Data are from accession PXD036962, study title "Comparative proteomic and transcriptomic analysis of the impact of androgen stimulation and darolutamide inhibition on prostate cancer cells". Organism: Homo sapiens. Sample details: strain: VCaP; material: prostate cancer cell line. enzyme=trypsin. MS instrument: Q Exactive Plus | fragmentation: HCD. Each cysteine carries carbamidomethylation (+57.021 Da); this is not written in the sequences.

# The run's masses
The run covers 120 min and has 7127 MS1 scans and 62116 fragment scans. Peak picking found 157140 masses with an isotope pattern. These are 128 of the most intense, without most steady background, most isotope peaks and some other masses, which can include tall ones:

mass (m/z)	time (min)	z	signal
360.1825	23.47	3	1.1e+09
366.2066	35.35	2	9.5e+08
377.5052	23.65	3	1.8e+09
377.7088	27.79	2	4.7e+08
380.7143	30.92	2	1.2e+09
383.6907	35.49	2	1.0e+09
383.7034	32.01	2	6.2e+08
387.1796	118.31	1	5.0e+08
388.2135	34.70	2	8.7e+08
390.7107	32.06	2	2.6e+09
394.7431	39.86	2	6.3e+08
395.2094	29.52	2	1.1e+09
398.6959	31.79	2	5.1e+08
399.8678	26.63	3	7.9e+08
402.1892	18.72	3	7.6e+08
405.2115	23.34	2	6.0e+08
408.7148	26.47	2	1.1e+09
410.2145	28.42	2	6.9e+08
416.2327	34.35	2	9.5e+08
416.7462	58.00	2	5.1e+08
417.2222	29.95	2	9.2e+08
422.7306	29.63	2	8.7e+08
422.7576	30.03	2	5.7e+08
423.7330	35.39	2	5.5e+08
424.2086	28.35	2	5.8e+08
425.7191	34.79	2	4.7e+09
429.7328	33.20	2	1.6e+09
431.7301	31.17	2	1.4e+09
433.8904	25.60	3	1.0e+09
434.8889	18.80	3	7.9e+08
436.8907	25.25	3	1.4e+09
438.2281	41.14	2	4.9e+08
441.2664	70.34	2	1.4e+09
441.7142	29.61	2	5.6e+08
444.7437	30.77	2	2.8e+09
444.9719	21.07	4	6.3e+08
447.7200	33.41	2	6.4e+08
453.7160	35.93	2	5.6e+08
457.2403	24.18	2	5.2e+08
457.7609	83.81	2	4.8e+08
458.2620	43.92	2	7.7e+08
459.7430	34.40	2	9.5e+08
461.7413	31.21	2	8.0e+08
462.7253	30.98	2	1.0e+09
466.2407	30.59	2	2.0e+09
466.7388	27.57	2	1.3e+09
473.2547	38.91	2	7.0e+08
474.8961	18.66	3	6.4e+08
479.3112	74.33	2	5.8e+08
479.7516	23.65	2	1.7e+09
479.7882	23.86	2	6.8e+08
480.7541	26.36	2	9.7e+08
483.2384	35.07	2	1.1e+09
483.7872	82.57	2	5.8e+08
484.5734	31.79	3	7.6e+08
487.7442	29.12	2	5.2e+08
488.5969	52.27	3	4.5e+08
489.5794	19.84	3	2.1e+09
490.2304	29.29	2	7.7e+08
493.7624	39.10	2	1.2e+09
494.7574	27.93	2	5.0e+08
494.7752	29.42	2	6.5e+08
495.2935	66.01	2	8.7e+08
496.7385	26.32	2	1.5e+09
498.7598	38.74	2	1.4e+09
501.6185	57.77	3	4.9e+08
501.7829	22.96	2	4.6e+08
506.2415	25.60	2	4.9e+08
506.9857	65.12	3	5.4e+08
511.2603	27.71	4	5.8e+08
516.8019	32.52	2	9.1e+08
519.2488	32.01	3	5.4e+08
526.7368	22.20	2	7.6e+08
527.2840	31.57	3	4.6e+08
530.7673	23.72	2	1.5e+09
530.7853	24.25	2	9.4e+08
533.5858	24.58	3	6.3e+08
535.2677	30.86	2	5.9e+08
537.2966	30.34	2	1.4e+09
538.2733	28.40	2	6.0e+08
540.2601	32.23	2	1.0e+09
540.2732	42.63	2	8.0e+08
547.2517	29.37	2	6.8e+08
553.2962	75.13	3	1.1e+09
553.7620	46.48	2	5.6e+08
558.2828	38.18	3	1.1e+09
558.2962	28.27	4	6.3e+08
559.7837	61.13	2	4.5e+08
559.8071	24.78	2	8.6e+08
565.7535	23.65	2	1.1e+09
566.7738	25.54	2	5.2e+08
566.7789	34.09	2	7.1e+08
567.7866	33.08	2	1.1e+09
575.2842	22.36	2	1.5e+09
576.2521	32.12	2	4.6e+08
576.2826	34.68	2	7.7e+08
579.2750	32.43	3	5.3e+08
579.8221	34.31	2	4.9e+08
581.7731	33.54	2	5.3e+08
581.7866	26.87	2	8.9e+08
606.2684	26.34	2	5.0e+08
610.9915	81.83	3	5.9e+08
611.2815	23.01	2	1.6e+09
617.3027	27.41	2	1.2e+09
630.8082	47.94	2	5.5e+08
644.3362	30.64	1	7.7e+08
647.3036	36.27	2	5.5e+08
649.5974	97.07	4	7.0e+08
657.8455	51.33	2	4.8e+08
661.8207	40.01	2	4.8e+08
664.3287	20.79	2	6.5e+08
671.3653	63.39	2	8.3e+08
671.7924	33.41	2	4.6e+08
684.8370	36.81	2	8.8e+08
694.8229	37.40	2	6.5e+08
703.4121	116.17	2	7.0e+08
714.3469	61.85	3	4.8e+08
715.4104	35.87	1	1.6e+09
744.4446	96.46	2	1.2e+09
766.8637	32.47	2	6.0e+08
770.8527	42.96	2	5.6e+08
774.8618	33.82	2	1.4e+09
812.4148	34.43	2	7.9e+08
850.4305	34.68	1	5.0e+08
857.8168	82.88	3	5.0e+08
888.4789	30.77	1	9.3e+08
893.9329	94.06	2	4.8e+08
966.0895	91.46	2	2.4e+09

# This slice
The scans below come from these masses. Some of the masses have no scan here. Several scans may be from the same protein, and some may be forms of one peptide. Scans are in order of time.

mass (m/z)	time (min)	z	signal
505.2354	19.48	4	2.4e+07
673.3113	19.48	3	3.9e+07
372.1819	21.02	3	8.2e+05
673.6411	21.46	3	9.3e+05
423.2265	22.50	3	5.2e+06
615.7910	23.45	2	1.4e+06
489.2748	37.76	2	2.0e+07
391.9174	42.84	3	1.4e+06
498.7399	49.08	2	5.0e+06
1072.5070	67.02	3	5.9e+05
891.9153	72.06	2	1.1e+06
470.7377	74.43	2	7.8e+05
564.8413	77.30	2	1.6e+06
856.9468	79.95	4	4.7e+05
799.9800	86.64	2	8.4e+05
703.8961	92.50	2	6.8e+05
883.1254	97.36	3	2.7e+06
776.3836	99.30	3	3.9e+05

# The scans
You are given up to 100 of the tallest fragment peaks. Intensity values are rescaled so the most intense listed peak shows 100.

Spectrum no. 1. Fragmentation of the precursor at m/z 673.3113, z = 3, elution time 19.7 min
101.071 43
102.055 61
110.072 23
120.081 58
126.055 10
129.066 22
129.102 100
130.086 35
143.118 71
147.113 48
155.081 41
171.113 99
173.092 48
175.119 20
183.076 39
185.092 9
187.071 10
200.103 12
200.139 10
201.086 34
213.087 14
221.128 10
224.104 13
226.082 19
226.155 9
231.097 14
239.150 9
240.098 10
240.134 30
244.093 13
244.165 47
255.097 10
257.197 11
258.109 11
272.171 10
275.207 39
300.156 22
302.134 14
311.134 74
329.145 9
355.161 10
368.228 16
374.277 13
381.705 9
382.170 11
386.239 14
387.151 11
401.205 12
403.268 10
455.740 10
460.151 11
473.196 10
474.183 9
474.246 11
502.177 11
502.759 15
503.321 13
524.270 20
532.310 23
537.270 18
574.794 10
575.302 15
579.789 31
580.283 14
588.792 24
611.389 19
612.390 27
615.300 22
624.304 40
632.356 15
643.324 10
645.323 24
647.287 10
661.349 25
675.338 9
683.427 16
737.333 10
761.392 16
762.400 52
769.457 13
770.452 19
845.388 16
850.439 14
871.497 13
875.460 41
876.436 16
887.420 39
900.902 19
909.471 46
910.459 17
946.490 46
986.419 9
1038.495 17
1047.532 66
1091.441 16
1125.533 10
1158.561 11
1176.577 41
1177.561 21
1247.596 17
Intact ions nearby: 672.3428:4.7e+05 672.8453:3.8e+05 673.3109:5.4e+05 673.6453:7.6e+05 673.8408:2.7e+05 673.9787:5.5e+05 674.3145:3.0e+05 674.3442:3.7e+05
Leading candidate: EAQAQHNNSEFTEEQKK, probability 99%
Peak annotations:
147.113 → y1
275.207 → y2
403.268 → y3
532.310 → y4
661.349 → y5
762.400 → y6
381.705 → y6^2
909.471 → y7
1038.495 → y8
1125.533 → y9
845.388 → y14^2
201.086 → b2
329.145 → b3
129.102 → y1-H2O
130.086 → y1-NH3
257.197 → y2-H2O
386.239 → y3-NH3
737.333 → y12-NH3^2
900.902 → y15-NH3^2
183.076 → b2-H2O
311.134 → b3-H2O
382.170 → b4-H2O
647.287 → b6-H2O
1091.441 → b10-H2O
102.055 → a1
173.092 → a2
387.151 → internal-EEQ
101.071 → Q immonium
110.072 → H immonium
120.081 → F immonium

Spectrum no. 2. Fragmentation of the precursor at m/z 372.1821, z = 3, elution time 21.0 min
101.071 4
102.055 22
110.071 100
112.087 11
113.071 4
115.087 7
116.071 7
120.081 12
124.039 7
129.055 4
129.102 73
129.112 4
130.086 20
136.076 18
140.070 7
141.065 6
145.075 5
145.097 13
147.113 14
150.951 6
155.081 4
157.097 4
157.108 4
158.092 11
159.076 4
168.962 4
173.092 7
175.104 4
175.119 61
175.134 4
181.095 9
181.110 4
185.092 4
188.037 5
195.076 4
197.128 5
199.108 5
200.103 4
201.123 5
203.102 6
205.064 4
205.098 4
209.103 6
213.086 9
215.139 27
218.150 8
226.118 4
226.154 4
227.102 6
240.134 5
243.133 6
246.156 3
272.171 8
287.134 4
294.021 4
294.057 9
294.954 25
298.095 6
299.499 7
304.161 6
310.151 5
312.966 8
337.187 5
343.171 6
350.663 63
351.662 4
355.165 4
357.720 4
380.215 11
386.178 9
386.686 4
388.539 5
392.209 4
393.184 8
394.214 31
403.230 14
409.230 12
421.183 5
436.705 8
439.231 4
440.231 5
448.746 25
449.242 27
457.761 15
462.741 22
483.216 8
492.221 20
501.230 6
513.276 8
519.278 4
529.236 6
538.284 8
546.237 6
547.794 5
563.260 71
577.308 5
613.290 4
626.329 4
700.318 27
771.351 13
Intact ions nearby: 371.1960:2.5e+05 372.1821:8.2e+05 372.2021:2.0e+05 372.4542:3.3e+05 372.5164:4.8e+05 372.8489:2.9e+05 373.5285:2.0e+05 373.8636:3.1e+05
Leading candidate: LETAHCVER, probability 99%
Peak annotations:
175.119 → y1
304.161 → y2
403.230 → y3
563.260 → y4
700.318 → y5
350.663 → y5^2
771.351 → y6
386.178 → y6^2
436.705 → y7^2
501.230 → y8^2
243.133 → b2
157.108 → y1-H2O
158.092 → y1-NH3
287.134 → y2-NH3
546.237 → y4-NH3
492.221 → y8-H2O^2
215.139 → a2
310.151 → internal-TAH
102.055 → E immonium
110.071 → H immonium
112.087 → R-NH3 immonium
129.112 → R immonium

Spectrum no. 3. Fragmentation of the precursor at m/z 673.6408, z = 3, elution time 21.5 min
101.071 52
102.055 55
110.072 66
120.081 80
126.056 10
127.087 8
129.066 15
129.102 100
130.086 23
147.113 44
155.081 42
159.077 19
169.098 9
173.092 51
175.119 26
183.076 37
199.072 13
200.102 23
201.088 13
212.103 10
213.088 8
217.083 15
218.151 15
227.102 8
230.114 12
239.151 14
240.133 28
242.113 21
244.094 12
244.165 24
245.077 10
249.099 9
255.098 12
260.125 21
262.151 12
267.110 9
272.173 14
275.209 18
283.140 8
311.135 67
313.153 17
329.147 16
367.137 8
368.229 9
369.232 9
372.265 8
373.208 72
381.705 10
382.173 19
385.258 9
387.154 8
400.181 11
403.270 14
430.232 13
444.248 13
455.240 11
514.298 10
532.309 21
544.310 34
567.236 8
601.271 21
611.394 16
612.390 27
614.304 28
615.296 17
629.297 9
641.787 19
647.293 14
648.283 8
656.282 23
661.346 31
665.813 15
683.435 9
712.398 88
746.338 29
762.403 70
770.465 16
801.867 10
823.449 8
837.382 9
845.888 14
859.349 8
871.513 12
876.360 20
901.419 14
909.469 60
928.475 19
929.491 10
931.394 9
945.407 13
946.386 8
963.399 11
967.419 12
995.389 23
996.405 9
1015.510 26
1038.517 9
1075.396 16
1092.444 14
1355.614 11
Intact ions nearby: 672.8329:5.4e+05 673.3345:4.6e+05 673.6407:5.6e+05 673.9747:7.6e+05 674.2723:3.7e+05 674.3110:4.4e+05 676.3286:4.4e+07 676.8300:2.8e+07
Against scan 1, the neutral mass is about 0.99 Da heavier. The peaks in common include that scan's y2, y3, y4, y5, y6, y6^2, y7 and y8. Shifted by that mass, divided by the ion's charge: that scan's y14^2 to 845.888.
Leading candidate: EAQAQHN[Deamidated]NSEFTEEQKK, probability 60%; else EAQAQHNN[Deamidated]SEFTEEQKK, probability 35%
Localization is not certain.
Peak annotations for the leading candidate:
147.113 → y1
275.209 → y2
403.270 → y3
532.309 → y4
661.346 → y5
762.403 → y6
381.705 → y6^2
909.469 → y7
455.240 → y7^2
1038.517 → y8
746.338 → y12^2
845.888 → y14^2
201.088 → b2
329.147 → b3
400.181 → b4
129.102 → y1-H2O
130.086 → y1-NH3
385.258 → y3-H2O
514.298 → y4-H2O
801.867 → y13-NH3^2
837.382 → y14-NH3^2
183.076 → b2-H2O
311.135 → b3-H2O
382.173 → b4-H2O
647.293 → b6-H2O
648.283 → b6-NH3
876.360 → b8-H2O
963.399 → b9-H2O
1092.444 → b10-H2O
102.055 → a1
173.092 → a2
199.072 → internal-SE-H2O
200.102 → internal-AQ
217.083 → internal-SE
367.137 → internal-HN[Deamidated]N
387.154 → internal-EEQ
101.071 → Q immonium
110.072 → H immonium
120.081 → F immonium

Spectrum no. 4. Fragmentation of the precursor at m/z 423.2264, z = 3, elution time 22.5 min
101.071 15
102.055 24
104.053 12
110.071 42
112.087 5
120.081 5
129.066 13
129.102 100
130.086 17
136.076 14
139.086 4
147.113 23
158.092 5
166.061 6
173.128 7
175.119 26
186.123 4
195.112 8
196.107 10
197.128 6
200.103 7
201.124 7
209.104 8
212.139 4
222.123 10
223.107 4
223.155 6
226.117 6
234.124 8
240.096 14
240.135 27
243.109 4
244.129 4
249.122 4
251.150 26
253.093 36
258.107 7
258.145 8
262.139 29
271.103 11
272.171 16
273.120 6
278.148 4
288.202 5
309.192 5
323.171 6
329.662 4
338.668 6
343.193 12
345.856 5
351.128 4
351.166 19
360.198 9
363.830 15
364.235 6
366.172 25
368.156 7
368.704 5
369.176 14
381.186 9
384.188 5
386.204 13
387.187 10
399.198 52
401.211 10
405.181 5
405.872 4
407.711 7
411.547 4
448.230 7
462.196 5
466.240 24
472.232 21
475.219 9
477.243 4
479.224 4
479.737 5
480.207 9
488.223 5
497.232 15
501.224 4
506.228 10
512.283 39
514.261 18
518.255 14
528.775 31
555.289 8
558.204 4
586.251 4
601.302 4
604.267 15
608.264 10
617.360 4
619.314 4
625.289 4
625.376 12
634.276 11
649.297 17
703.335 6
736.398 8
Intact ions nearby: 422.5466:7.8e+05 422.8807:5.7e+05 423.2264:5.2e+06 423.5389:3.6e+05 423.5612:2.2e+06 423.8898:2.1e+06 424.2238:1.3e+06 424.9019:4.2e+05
Leading candidate: EKEQQLLHDK, probability 99%
Peak annotations:
147.113 → y1
262.139 → y2
399.198 → y3
200.103 → y3^2
512.283 → y4
258.145 → b2
387.187 → b3
129.102 → y1-H2O
130.086 → y1-NH3
244.129 → y2-H2O
381.186 → y3-H2O
736.398 → y6-NH3
368.704 → y6-NH3^2
240.135 → b2-H2O
369.176 → b3-H2O
497.232 → b4-H2O
249.122 → b4-H2O^2
625.289 → b5-H2O
102.055 → a1
364.235 → internal-LLH
386.204 → internal-KEQ
514.261 → internal-KEQQ
101.071 → Q immonium
110.071 → H immonium

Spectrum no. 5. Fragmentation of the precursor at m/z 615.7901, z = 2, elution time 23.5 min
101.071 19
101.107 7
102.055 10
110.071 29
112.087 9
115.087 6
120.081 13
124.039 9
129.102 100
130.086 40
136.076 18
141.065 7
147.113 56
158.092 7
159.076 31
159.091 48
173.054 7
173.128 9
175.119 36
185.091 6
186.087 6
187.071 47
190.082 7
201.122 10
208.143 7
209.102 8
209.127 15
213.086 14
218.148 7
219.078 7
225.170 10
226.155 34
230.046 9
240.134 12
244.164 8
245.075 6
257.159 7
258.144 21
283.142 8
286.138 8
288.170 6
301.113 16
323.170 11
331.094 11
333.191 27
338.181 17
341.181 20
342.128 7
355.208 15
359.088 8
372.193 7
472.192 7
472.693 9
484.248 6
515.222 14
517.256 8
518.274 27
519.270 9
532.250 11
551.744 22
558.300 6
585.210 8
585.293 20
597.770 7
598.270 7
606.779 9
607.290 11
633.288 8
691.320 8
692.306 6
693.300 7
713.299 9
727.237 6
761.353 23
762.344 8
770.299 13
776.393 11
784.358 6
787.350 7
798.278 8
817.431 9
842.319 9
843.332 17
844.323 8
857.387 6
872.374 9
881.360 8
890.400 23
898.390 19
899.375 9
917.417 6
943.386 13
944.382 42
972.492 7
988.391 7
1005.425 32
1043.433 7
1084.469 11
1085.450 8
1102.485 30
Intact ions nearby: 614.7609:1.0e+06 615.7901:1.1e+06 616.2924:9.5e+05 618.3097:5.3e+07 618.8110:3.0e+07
Leading candidate: KPN[Deamidated]EGADGQWK, probability 99%
Peak annotations:
147.113 → y1
333.191 → y2
518.274 → y4
761.353 → y7
890.400 → y8
1005.425 → y9
1102.485 → y10
551.744 → y10^2
226.155 → b2
341.181 → b3
898.390 → b9
1084.469 → b10
129.102 → y1-H2O
130.086 → y1-NH3
988.391 → y9-NH3
1085.450 → y10-NH3
208.143 → b2-H2O
209.127 → b2-NH3
323.170 → b3-H2O
881.360 → b9-NH3
101.107 → a1
606.779 → p-H2O^2
301.113 → internal-DGQ
342.128 → internal-PN[Deamidated]E
101.071 → Q immonium
102.055 → E immonium
159.091 → W immonium

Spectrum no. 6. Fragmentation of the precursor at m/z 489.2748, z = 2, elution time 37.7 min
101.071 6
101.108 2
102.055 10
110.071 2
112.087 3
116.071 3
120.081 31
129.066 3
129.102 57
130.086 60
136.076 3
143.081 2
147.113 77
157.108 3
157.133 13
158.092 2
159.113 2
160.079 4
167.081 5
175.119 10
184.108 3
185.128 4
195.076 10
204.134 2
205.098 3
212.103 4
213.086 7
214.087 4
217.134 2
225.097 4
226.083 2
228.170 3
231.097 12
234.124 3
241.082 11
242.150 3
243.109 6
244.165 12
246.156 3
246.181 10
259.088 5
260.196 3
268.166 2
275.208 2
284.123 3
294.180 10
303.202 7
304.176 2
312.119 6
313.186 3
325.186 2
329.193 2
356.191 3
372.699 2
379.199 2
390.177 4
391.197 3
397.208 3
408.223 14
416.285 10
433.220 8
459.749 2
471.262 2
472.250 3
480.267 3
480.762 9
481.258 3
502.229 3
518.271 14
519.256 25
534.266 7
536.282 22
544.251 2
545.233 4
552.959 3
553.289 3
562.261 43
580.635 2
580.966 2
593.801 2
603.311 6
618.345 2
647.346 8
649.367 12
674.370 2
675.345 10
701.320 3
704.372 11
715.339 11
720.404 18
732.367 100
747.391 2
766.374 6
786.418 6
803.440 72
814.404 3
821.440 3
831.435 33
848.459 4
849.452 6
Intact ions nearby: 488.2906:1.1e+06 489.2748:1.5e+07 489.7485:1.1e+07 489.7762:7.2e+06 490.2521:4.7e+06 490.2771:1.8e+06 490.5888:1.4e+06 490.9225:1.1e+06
Leading candidate: RFEELGVK, probability 99%
Peak annotations:
147.113 → y1
246.181 → y2
303.202 → y3
416.285 → y4
674.370 → y6
821.440 → y7
304.176 → b2
433.220 → b3
562.261 → b4
675.345 → b5
732.367 → b6
831.435 → b7
129.102 → y1-H2O
130.086 → y1-NH3
228.170 → y2-H2O
544.251 → b4-H2O
545.233 → b4-NH3
715.339 → b6-NH3
814.404 → b7-NH3
534.266 → a4
647.346 → a5
704.372 → a6
803.440 → a7
480.267 → p-H2O^2
480.762 → p-NH3^2
101.108 → K immonium
102.055 → E immonium
112.087 → R-NH3 immonium
120.081 → F immonium
Further peaks fit a co-eluting peptide: EEAIQNFK (2+, m/z 489.75): y2 294.180, y3 408.223, y4 536.282, y5 649.367, y6 720.404

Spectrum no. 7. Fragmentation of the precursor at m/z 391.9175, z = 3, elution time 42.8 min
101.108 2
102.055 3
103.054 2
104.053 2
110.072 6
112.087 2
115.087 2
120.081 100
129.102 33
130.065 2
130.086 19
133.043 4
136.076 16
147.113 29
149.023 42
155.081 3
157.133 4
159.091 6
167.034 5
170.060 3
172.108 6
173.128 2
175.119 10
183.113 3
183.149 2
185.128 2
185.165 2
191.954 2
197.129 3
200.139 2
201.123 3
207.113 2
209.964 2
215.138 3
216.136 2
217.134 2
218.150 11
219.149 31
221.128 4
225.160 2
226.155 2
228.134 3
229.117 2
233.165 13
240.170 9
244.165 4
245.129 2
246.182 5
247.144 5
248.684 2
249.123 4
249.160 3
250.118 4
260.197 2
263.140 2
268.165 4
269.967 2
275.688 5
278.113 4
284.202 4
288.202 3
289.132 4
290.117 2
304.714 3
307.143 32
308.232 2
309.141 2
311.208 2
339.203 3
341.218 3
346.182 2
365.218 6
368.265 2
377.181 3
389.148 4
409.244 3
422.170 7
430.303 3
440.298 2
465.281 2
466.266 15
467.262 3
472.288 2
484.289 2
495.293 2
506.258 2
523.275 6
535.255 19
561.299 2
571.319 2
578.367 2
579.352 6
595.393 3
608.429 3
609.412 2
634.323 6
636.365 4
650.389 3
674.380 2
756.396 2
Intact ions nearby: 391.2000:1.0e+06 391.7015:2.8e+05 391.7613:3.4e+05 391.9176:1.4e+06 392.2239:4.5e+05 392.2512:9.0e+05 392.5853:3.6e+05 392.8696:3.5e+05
Leading candidate: KKPGLAITFAK, probability 99%
Peak annotations:
147.113 → y1
218.150 → y2
365.218 → y3
183.113 → y3^2
466.266 → y4
579.352 → y5
650.389 → y6
129.102 → b2^2
595.393 → b6
130.086 → y1-NH3
200.139 → y2-H2O
201.123 → y2-NH3
240.170 → b2-NH3
578.367 → b6-NH3
101.108 → a1
268.165 → internal-PGL
339.203 → internal-PGLA
120.081 → F immonium

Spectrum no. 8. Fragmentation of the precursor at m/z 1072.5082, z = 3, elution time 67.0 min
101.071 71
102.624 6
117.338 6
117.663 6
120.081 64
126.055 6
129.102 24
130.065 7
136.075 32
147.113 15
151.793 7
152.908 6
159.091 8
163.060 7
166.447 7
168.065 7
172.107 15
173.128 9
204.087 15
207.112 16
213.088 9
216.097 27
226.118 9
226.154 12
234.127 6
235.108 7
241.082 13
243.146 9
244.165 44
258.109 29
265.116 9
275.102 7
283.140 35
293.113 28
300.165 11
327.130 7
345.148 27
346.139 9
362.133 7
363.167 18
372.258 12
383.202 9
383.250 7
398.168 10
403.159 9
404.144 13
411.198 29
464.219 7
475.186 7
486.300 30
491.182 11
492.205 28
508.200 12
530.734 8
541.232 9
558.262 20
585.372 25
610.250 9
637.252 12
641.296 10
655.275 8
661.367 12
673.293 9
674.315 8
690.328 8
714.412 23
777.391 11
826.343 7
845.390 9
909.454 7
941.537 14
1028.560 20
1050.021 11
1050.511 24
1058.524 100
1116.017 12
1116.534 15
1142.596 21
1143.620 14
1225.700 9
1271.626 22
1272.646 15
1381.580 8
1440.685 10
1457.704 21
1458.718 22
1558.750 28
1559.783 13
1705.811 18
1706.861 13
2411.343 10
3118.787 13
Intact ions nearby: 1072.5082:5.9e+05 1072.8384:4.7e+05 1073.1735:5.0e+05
Leading candidate: FSQEYESIDPGQQFTWEN[Deamidated]SNLEVNKPK, probability 60%; else FSQEYESIDPGQQFTWENSNLEVNKPK selected as M+1, probability 15%
A deamidated peptide is hard to tell from a heavier isotope of the unmodified one.
Peak annotations for the leading candidate:
147.113 → y1
244.165 → y2
372.258 → y3
486.300 → y4
585.372 → y5
714.412 → y6
941.537 → y8
1028.560 → y9
1143.620 → y10
1272.646 → y11
1458.718 → y12
1559.783 → y13
1706.861 → y14
1116.534 → y19^2
235.108 → b2
363.167 → b3
492.205 → b4
655.275 → b5
1381.580 → b12
129.102 → y1-H2O
226.154 → y2-H2O
1440.685 → y12-H2O
909.454 → y15-NH3^2
1050.021 → y18-H2O^2
1050.511 → y18-NH3^2
346.139 → b3-NH3
475.186 → b4-NH3
637.252 → b5-H2O
207.112 → a2
283.140 → internal-PGQ
398.168 → internal-DPGQ
411.198 → internal-PGQQ
508.200 → internal-SQEY
101.071 → Q immonium
120.081 → F immonium
136.075 → Y immonium
159.091 → W immonium

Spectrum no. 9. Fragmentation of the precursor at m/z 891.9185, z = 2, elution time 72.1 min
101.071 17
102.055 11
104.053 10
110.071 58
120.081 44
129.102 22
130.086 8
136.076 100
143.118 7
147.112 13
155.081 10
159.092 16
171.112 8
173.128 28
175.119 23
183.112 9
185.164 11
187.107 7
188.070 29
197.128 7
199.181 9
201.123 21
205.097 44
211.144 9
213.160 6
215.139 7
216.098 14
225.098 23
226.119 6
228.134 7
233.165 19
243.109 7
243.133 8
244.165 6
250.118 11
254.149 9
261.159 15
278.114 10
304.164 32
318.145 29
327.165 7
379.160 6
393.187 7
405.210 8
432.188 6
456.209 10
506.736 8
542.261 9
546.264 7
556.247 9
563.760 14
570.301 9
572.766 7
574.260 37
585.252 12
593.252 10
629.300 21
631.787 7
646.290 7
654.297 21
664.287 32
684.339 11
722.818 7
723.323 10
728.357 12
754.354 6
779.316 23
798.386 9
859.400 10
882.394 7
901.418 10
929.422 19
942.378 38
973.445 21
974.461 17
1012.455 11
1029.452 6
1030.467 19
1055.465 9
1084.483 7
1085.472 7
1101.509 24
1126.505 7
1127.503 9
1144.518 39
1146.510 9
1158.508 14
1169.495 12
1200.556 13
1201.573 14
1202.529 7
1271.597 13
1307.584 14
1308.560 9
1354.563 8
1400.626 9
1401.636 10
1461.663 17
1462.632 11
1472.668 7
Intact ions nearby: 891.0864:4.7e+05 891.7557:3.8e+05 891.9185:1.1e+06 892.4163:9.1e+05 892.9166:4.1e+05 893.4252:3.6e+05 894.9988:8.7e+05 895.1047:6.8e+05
Leading candidate: LFTAHNNMTNYATVW, probability 99%
Peak annotations:
205.097 → y1
304.164 → y2
405.210 → y3
261.159 → b2
570.301 → b5
684.339 → b6
798.386 → b7
929.422 → b8
1030.467 → b9
1144.518 → b10
572.766 → b10^2
1307.584 → b11
654.297 → b11^2
456.209 → b8-H2O^2
1012.455 → b9-H2O
506.736 → b9-H2O^2
1126.505 → b10-H2O
1127.503 → b10-NH3
563.760 → b10-H2O^2
1461.663 → b13-H2O
1462.632 → b13-NH3
233.165 → a2
379.160 → internal-TNY
104.053 → M immonium
110.071 → H immonium
120.081 → F immonium
136.076 → Y immonium
159.092 → W immonium

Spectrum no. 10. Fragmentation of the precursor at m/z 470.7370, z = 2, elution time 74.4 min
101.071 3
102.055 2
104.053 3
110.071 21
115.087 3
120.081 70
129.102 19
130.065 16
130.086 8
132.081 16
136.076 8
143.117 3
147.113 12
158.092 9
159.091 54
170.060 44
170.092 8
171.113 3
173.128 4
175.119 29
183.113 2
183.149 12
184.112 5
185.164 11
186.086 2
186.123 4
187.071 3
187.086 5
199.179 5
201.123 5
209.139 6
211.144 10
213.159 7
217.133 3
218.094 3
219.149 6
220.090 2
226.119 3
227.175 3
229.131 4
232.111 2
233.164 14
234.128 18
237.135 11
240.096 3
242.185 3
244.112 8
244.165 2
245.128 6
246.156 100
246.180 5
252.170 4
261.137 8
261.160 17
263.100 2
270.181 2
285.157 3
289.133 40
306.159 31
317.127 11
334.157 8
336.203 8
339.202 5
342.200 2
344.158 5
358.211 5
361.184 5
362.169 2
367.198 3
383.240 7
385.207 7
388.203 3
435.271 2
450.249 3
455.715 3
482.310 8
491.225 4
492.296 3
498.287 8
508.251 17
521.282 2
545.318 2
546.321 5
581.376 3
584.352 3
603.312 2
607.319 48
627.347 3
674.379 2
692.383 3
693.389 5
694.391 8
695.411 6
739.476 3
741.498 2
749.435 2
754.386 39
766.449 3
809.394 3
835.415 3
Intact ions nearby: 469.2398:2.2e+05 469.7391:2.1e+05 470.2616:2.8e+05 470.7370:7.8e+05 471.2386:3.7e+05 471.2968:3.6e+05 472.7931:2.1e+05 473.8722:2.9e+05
Leading candidate: WFVFDAR, probability 99%
Peak annotations:
175.119 → y1
246.156 → y2
361.184 → y3
508.251 → y4
607.319 → y5
754.386 → y6
334.157 → b2
158.092 → y1-NH3
229.131 → y2-NH3
344.158 → y3-NH3
491.225 → y4-NH3
306.159 → a2
187.071 → internal-DA
362.169 → internal-VFD
120.081 → F immonium
159.091 → W immonium

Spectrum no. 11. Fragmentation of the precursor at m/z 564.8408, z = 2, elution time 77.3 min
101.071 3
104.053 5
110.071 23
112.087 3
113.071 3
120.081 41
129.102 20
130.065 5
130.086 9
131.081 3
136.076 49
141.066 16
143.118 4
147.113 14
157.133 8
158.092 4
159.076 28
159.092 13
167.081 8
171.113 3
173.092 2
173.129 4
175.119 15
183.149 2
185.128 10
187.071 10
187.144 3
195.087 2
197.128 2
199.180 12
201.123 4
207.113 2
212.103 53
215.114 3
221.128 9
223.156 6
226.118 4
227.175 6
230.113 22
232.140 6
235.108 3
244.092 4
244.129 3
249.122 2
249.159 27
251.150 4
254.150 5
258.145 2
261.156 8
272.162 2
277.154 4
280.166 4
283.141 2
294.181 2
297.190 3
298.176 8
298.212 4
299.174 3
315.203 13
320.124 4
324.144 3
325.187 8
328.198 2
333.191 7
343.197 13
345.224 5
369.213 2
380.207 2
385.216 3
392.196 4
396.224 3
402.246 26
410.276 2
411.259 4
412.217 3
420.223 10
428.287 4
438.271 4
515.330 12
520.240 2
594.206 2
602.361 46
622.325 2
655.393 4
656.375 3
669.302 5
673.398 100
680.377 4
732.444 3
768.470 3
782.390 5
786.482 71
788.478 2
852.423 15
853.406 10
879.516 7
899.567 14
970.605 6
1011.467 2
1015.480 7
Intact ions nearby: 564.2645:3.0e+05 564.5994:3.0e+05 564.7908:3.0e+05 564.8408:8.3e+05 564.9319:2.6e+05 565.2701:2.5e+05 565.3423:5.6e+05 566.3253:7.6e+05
Leading candidate: GTALLASLGLGR, probability 99%
Peak annotations:
175.119 → y1
232.140 → y2
345.224 → y3
402.246 → y4
515.330 → y5
602.361 → y6
673.398 → y7
786.482 → y8
899.567 → y9
970.605 → y10
159.076 → b2
230.113 → b3
343.197 → b4
158.092 → y1-NH3
215.114 → y2-NH3
328.198 → y3-NH3
385.216 → y4-NH3
655.393 → y7-H2O
656.375 → y7-NH3
768.470 → y8-H2O
141.066 → b2-H2O
212.103 → b3-H2O
325.187 → b4-H2O
438.271 → b5-H2O
131.081 → a2
315.203 → a4
143.118 → internal-LG-CO
157.133 → internal-AL-CO
171.113 → internal-LG
173.092 → internal-TA
173.129 → internal-SL-CO
185.128 → internal-AL
199.180 → internal-LL-CO
201.123 → internal-SL
227.175 → internal-LL
254.150 → internal-LAS-H2O
258.145 → internal-SLG
272.162 → internal-LAS
298.212 → internal-ALL
112.087 → R-NH3 immonium

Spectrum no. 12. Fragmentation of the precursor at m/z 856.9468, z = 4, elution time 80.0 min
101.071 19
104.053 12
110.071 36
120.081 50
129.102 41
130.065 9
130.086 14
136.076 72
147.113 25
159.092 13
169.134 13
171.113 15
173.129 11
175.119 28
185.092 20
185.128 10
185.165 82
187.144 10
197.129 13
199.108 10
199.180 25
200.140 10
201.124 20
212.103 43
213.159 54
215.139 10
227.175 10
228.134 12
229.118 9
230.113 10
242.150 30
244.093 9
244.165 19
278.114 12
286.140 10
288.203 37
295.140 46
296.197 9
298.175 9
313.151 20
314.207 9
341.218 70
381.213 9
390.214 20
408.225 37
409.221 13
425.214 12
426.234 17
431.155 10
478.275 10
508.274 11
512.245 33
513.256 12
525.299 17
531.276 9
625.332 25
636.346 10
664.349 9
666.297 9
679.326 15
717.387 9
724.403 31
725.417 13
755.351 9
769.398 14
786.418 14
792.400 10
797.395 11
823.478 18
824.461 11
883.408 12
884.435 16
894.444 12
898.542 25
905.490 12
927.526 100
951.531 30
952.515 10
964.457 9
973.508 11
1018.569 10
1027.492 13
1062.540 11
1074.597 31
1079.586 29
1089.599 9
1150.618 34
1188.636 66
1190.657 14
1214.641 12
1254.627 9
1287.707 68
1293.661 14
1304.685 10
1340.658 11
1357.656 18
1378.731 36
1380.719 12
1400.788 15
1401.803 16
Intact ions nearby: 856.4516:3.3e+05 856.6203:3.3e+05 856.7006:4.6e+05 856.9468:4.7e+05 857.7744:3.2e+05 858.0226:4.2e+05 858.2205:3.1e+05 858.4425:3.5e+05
Leading candidate: IVTTTGAVPGRPTMMISTTAMN[Deamidated]TALLQWHPPK selected as M+2, probability 75%; else IVTTTGAVPGRPTMMISTTAMNTALLQWHPPK selected as M+3, probability 15%
A deamidated peptide is hard to tell from a heavier isotope of the unmodified one.
Peak annotations for the leading candidate:
147.113 → y1
244.165 → y2
341.218 → y3
171.113 → y3^2
478.275 → y4
664.349 → y5
792.400 → y6
905.490 → y7
1018.569 → y8
1190.657 → y10
1340.658 → y24^2
213.159 → b2
314.207 → b3
129.102 → y1-H2O
130.086 → y1-NH3
1287.707 → y11-H2O
1254.627 → y22-H2O^2
296.197 → b3-H2O
725.417 → b8-H2O
185.165 → a2
212.103 → internal-TGA-H2O
228.134 → internal-GAV
230.113 → internal-TGA
101.071 → Q immonium
104.053 → M immonium
110.071 → H immonium
159.092 → W immonium

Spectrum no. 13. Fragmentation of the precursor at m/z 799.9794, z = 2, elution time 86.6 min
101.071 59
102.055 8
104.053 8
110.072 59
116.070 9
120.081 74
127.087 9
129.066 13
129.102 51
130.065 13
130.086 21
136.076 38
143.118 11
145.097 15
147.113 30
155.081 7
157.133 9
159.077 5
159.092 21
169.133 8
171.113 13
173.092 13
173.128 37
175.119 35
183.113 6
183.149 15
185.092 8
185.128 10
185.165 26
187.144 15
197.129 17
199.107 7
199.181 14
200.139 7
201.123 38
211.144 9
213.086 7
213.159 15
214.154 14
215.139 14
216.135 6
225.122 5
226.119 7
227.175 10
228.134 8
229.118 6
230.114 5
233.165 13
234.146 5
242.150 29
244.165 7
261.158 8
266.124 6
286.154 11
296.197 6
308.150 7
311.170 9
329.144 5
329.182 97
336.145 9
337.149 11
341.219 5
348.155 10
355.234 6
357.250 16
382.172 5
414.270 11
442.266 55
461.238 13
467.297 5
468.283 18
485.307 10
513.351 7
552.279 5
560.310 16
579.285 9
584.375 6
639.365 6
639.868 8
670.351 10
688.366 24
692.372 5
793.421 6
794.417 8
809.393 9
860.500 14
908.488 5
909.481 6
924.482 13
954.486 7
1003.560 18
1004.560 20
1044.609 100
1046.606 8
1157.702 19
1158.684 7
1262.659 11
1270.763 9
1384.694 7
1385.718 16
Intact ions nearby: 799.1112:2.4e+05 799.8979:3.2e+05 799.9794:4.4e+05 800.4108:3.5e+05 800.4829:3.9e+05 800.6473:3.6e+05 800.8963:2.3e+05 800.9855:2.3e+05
Leading candidate: SLQIIPSYLVQPLK, probability 99%
Peak annotations:
147.113 → y1
357.250 → y3
485.307 → y4
584.375 → y5
1044.609 → y9
1157.702 → y10
1270.763 → y11
201.123 → b2
329.182 → b3
442.266 → b4
129.102 → y1-H2O
130.086 → y1-NH3
467.297 → y4-H2O
468.283 → y4-NH3
183.113 → b2-H2O
311.170 → b3-H2O
173.128 → a2
414.270 → a4
341.219 → internal-LVQ
348.155 → internal-PSY
355.234 → internal-LQI
461.238 → internal-IPSY
560.310 → internal-PSYLV
688.366 → internal-PSYLVQ
101.071 → Q immonium
136.076 → Y immonium

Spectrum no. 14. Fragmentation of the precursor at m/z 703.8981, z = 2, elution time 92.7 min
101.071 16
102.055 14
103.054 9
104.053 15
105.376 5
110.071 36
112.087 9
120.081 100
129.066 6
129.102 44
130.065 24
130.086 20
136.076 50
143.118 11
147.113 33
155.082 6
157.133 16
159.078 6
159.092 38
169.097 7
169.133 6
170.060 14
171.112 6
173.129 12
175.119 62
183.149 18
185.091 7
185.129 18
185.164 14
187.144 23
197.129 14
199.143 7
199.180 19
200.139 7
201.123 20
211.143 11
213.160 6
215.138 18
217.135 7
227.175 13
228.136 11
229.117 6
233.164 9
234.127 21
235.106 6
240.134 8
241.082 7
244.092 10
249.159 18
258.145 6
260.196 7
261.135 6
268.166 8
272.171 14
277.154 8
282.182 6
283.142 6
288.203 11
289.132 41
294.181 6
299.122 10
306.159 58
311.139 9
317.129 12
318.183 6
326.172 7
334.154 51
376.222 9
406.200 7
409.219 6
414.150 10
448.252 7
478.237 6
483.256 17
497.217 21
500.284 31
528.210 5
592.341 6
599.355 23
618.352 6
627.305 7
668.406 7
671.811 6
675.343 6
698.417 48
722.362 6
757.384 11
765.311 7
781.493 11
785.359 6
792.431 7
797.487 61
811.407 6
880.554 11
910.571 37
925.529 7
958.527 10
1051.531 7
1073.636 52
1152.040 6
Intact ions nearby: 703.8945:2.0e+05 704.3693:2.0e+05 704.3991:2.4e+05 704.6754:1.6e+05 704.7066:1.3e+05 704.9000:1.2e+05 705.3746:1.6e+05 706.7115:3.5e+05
Leading candidate: WFYIVVVPIDR, probability 99%
Peak annotations:
175.119 → y1
500.284 → y4
599.355 → y5
698.417 → y6
797.487 → y7
910.571 → y8
1073.636 → y9
334.154 → b2
497.217 → b3
483.256 → y4-NH3
306.159 → a2
169.133 → internal-VP-CO
183.149 → internal-PI-CO
185.164 → internal-IV-CO
197.129 → internal-VP
199.143 → internal-VV
201.123 → internal-ID-CO
211.143 → internal-PI
213.160 → internal-IV
229.117 → internal-ID
249.159 → internal-YI-CO
277.154 → internal-YI
283.142 → internal-FY-CO
311.139 → internal-FY
326.172 → internal-PID
376.222 → internal-YIV
112.087 → R-NH3 immonium
120.081 → F immonium
136.076 → Y immonium
159.092 → W immonium

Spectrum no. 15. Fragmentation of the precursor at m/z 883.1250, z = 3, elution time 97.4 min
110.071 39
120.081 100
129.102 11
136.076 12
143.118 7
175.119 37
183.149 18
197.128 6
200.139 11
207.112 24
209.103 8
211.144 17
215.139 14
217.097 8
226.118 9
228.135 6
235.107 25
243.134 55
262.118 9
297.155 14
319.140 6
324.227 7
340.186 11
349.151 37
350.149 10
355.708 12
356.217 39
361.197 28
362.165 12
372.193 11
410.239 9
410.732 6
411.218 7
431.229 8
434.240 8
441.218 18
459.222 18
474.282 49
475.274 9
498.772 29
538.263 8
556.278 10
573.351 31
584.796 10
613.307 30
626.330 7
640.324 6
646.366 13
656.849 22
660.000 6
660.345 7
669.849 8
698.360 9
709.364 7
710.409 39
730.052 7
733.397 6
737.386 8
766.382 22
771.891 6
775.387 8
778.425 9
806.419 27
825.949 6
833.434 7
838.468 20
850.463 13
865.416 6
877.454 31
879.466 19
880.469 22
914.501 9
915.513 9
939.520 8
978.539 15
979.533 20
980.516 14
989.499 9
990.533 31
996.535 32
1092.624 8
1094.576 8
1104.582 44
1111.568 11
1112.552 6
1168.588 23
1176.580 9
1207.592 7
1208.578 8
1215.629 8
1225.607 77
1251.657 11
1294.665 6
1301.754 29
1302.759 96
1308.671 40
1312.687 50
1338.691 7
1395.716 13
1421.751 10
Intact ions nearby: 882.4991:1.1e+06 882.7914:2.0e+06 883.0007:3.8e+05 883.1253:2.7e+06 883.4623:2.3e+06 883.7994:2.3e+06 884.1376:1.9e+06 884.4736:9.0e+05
Leading candidate: no confident match

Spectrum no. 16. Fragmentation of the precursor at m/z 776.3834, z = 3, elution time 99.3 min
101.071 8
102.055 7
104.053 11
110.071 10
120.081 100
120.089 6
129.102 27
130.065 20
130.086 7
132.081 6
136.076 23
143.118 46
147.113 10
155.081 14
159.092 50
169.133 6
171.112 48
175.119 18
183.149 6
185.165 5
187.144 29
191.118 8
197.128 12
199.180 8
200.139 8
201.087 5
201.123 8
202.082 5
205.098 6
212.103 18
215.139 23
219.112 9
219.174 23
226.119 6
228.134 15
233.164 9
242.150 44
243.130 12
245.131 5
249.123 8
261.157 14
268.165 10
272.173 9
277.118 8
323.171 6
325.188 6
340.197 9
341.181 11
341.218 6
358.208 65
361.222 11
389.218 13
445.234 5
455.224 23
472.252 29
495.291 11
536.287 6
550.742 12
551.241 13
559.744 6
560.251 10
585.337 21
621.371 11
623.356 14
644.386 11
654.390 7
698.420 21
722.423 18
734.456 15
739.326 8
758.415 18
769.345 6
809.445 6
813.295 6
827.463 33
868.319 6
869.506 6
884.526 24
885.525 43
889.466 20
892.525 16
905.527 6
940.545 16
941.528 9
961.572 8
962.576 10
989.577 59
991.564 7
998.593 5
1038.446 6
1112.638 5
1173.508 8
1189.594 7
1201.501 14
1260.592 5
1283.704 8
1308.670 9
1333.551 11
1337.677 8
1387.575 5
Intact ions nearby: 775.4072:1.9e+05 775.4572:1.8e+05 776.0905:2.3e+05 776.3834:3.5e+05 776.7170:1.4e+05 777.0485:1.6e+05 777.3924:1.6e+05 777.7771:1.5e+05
Leading candidate: GLAFIQDPDGYWIEILNPNK plus an aluminium ion in place of three protons (+23.958 Da), site not determined, probability 90%
Peak annotations:
147.113 → y1
261.157 → y2
358.208 → y3
472.252 → y4
585.337 → y5
698.420 → y6
827.463 → y7
940.545 → y8
171.112 → b2
242.150 → b3
389.218 → b4
769.345 → b7
1038.446 → b10
1201.501 → b11
129.102 → y1-H2O
130.086 → y1-NH3
340.197 → y3-H2O
341.181 → y3-NH3
455.224 → y4-NH3
809.445 → y7-H2O
143.118 → a2
361.222 → a4
1173.508 → a11
191.118 → internal-AF-CO
200.139 → internal-LN-CO
212.103 → internal-NP
219.112 → internal-AF
228.134 → internal-LN
325.188 → internal-LNP
341.218 → internal-ILN
101.071 → Q immonium
102.055 → E immonium
120.081 → F immonium
136.076 → Y immonium
159.092 → W immonium

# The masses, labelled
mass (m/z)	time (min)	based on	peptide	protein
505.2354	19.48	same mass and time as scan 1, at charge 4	EAQAQHNNSEFTEEQKK	AIDA
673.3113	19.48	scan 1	EAQAQHNNSEFTEEQKK	AIDA
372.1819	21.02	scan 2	LETAHCVER	CEP104
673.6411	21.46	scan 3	EAQAQHN[Deamidated]NSEFTEEQKK (site uncertain)	AIDA
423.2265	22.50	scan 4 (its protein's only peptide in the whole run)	EKEQQLLHDK	PNISR (rests on one peptide)
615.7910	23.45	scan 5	KPN[Deamidated]EGADGQWK	SERBP1
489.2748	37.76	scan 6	RFEELGVK	GLO1
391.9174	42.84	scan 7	KKPGLAITFAK	PTPN3
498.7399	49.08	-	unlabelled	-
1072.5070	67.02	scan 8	FSQEYESIDPGQQFTWEN[Deamidated]SNLEVNKPK (uncertain)	PTPRF, if the peptide is right
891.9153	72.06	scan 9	LFTAHNNMTNYATVW	DHX9
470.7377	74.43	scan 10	WFVFDAR	TBC1D2B
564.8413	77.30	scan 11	GTALLASLGLGR	MAP3K11
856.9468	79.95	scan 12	IVTTTGAVPGRPTMMISTTAMN[Deamidated]TALLQWHPPK selected as M+2 (uncertain)	PTPRF
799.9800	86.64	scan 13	SLQIIPSYLVQPLK	CEP104
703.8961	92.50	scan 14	WFYIVVVPIDR	PTPRF
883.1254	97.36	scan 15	unlabelled	-
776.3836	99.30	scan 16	GLAFIQDPDGYWIEILNPNK, carrying an aluminium ion in place of three protons (+23.958 Da) at an undetermined site	GLO1

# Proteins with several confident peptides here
- Scans 2 and 13: 2 peptides of Centrosomal protein of 104 kDa (CEP104, O60308). These scans cover residues 520-528 and 563-576 of its 925 residues.
- Scans 6 and 16: 2 peptides of Lactoylglutathione lyase (GLO1, Q04760). These scans cover residues 141-148 and 160-179 of its 184 residues.
- Scans 12 and 14: 2 peptides of Receptor-type tyrosine-protein phosphatase F (PTPRF, P10586). These scans cover residues 813-844 and 1131-1141 of its 1907 residues. Scan 8 may belong here too.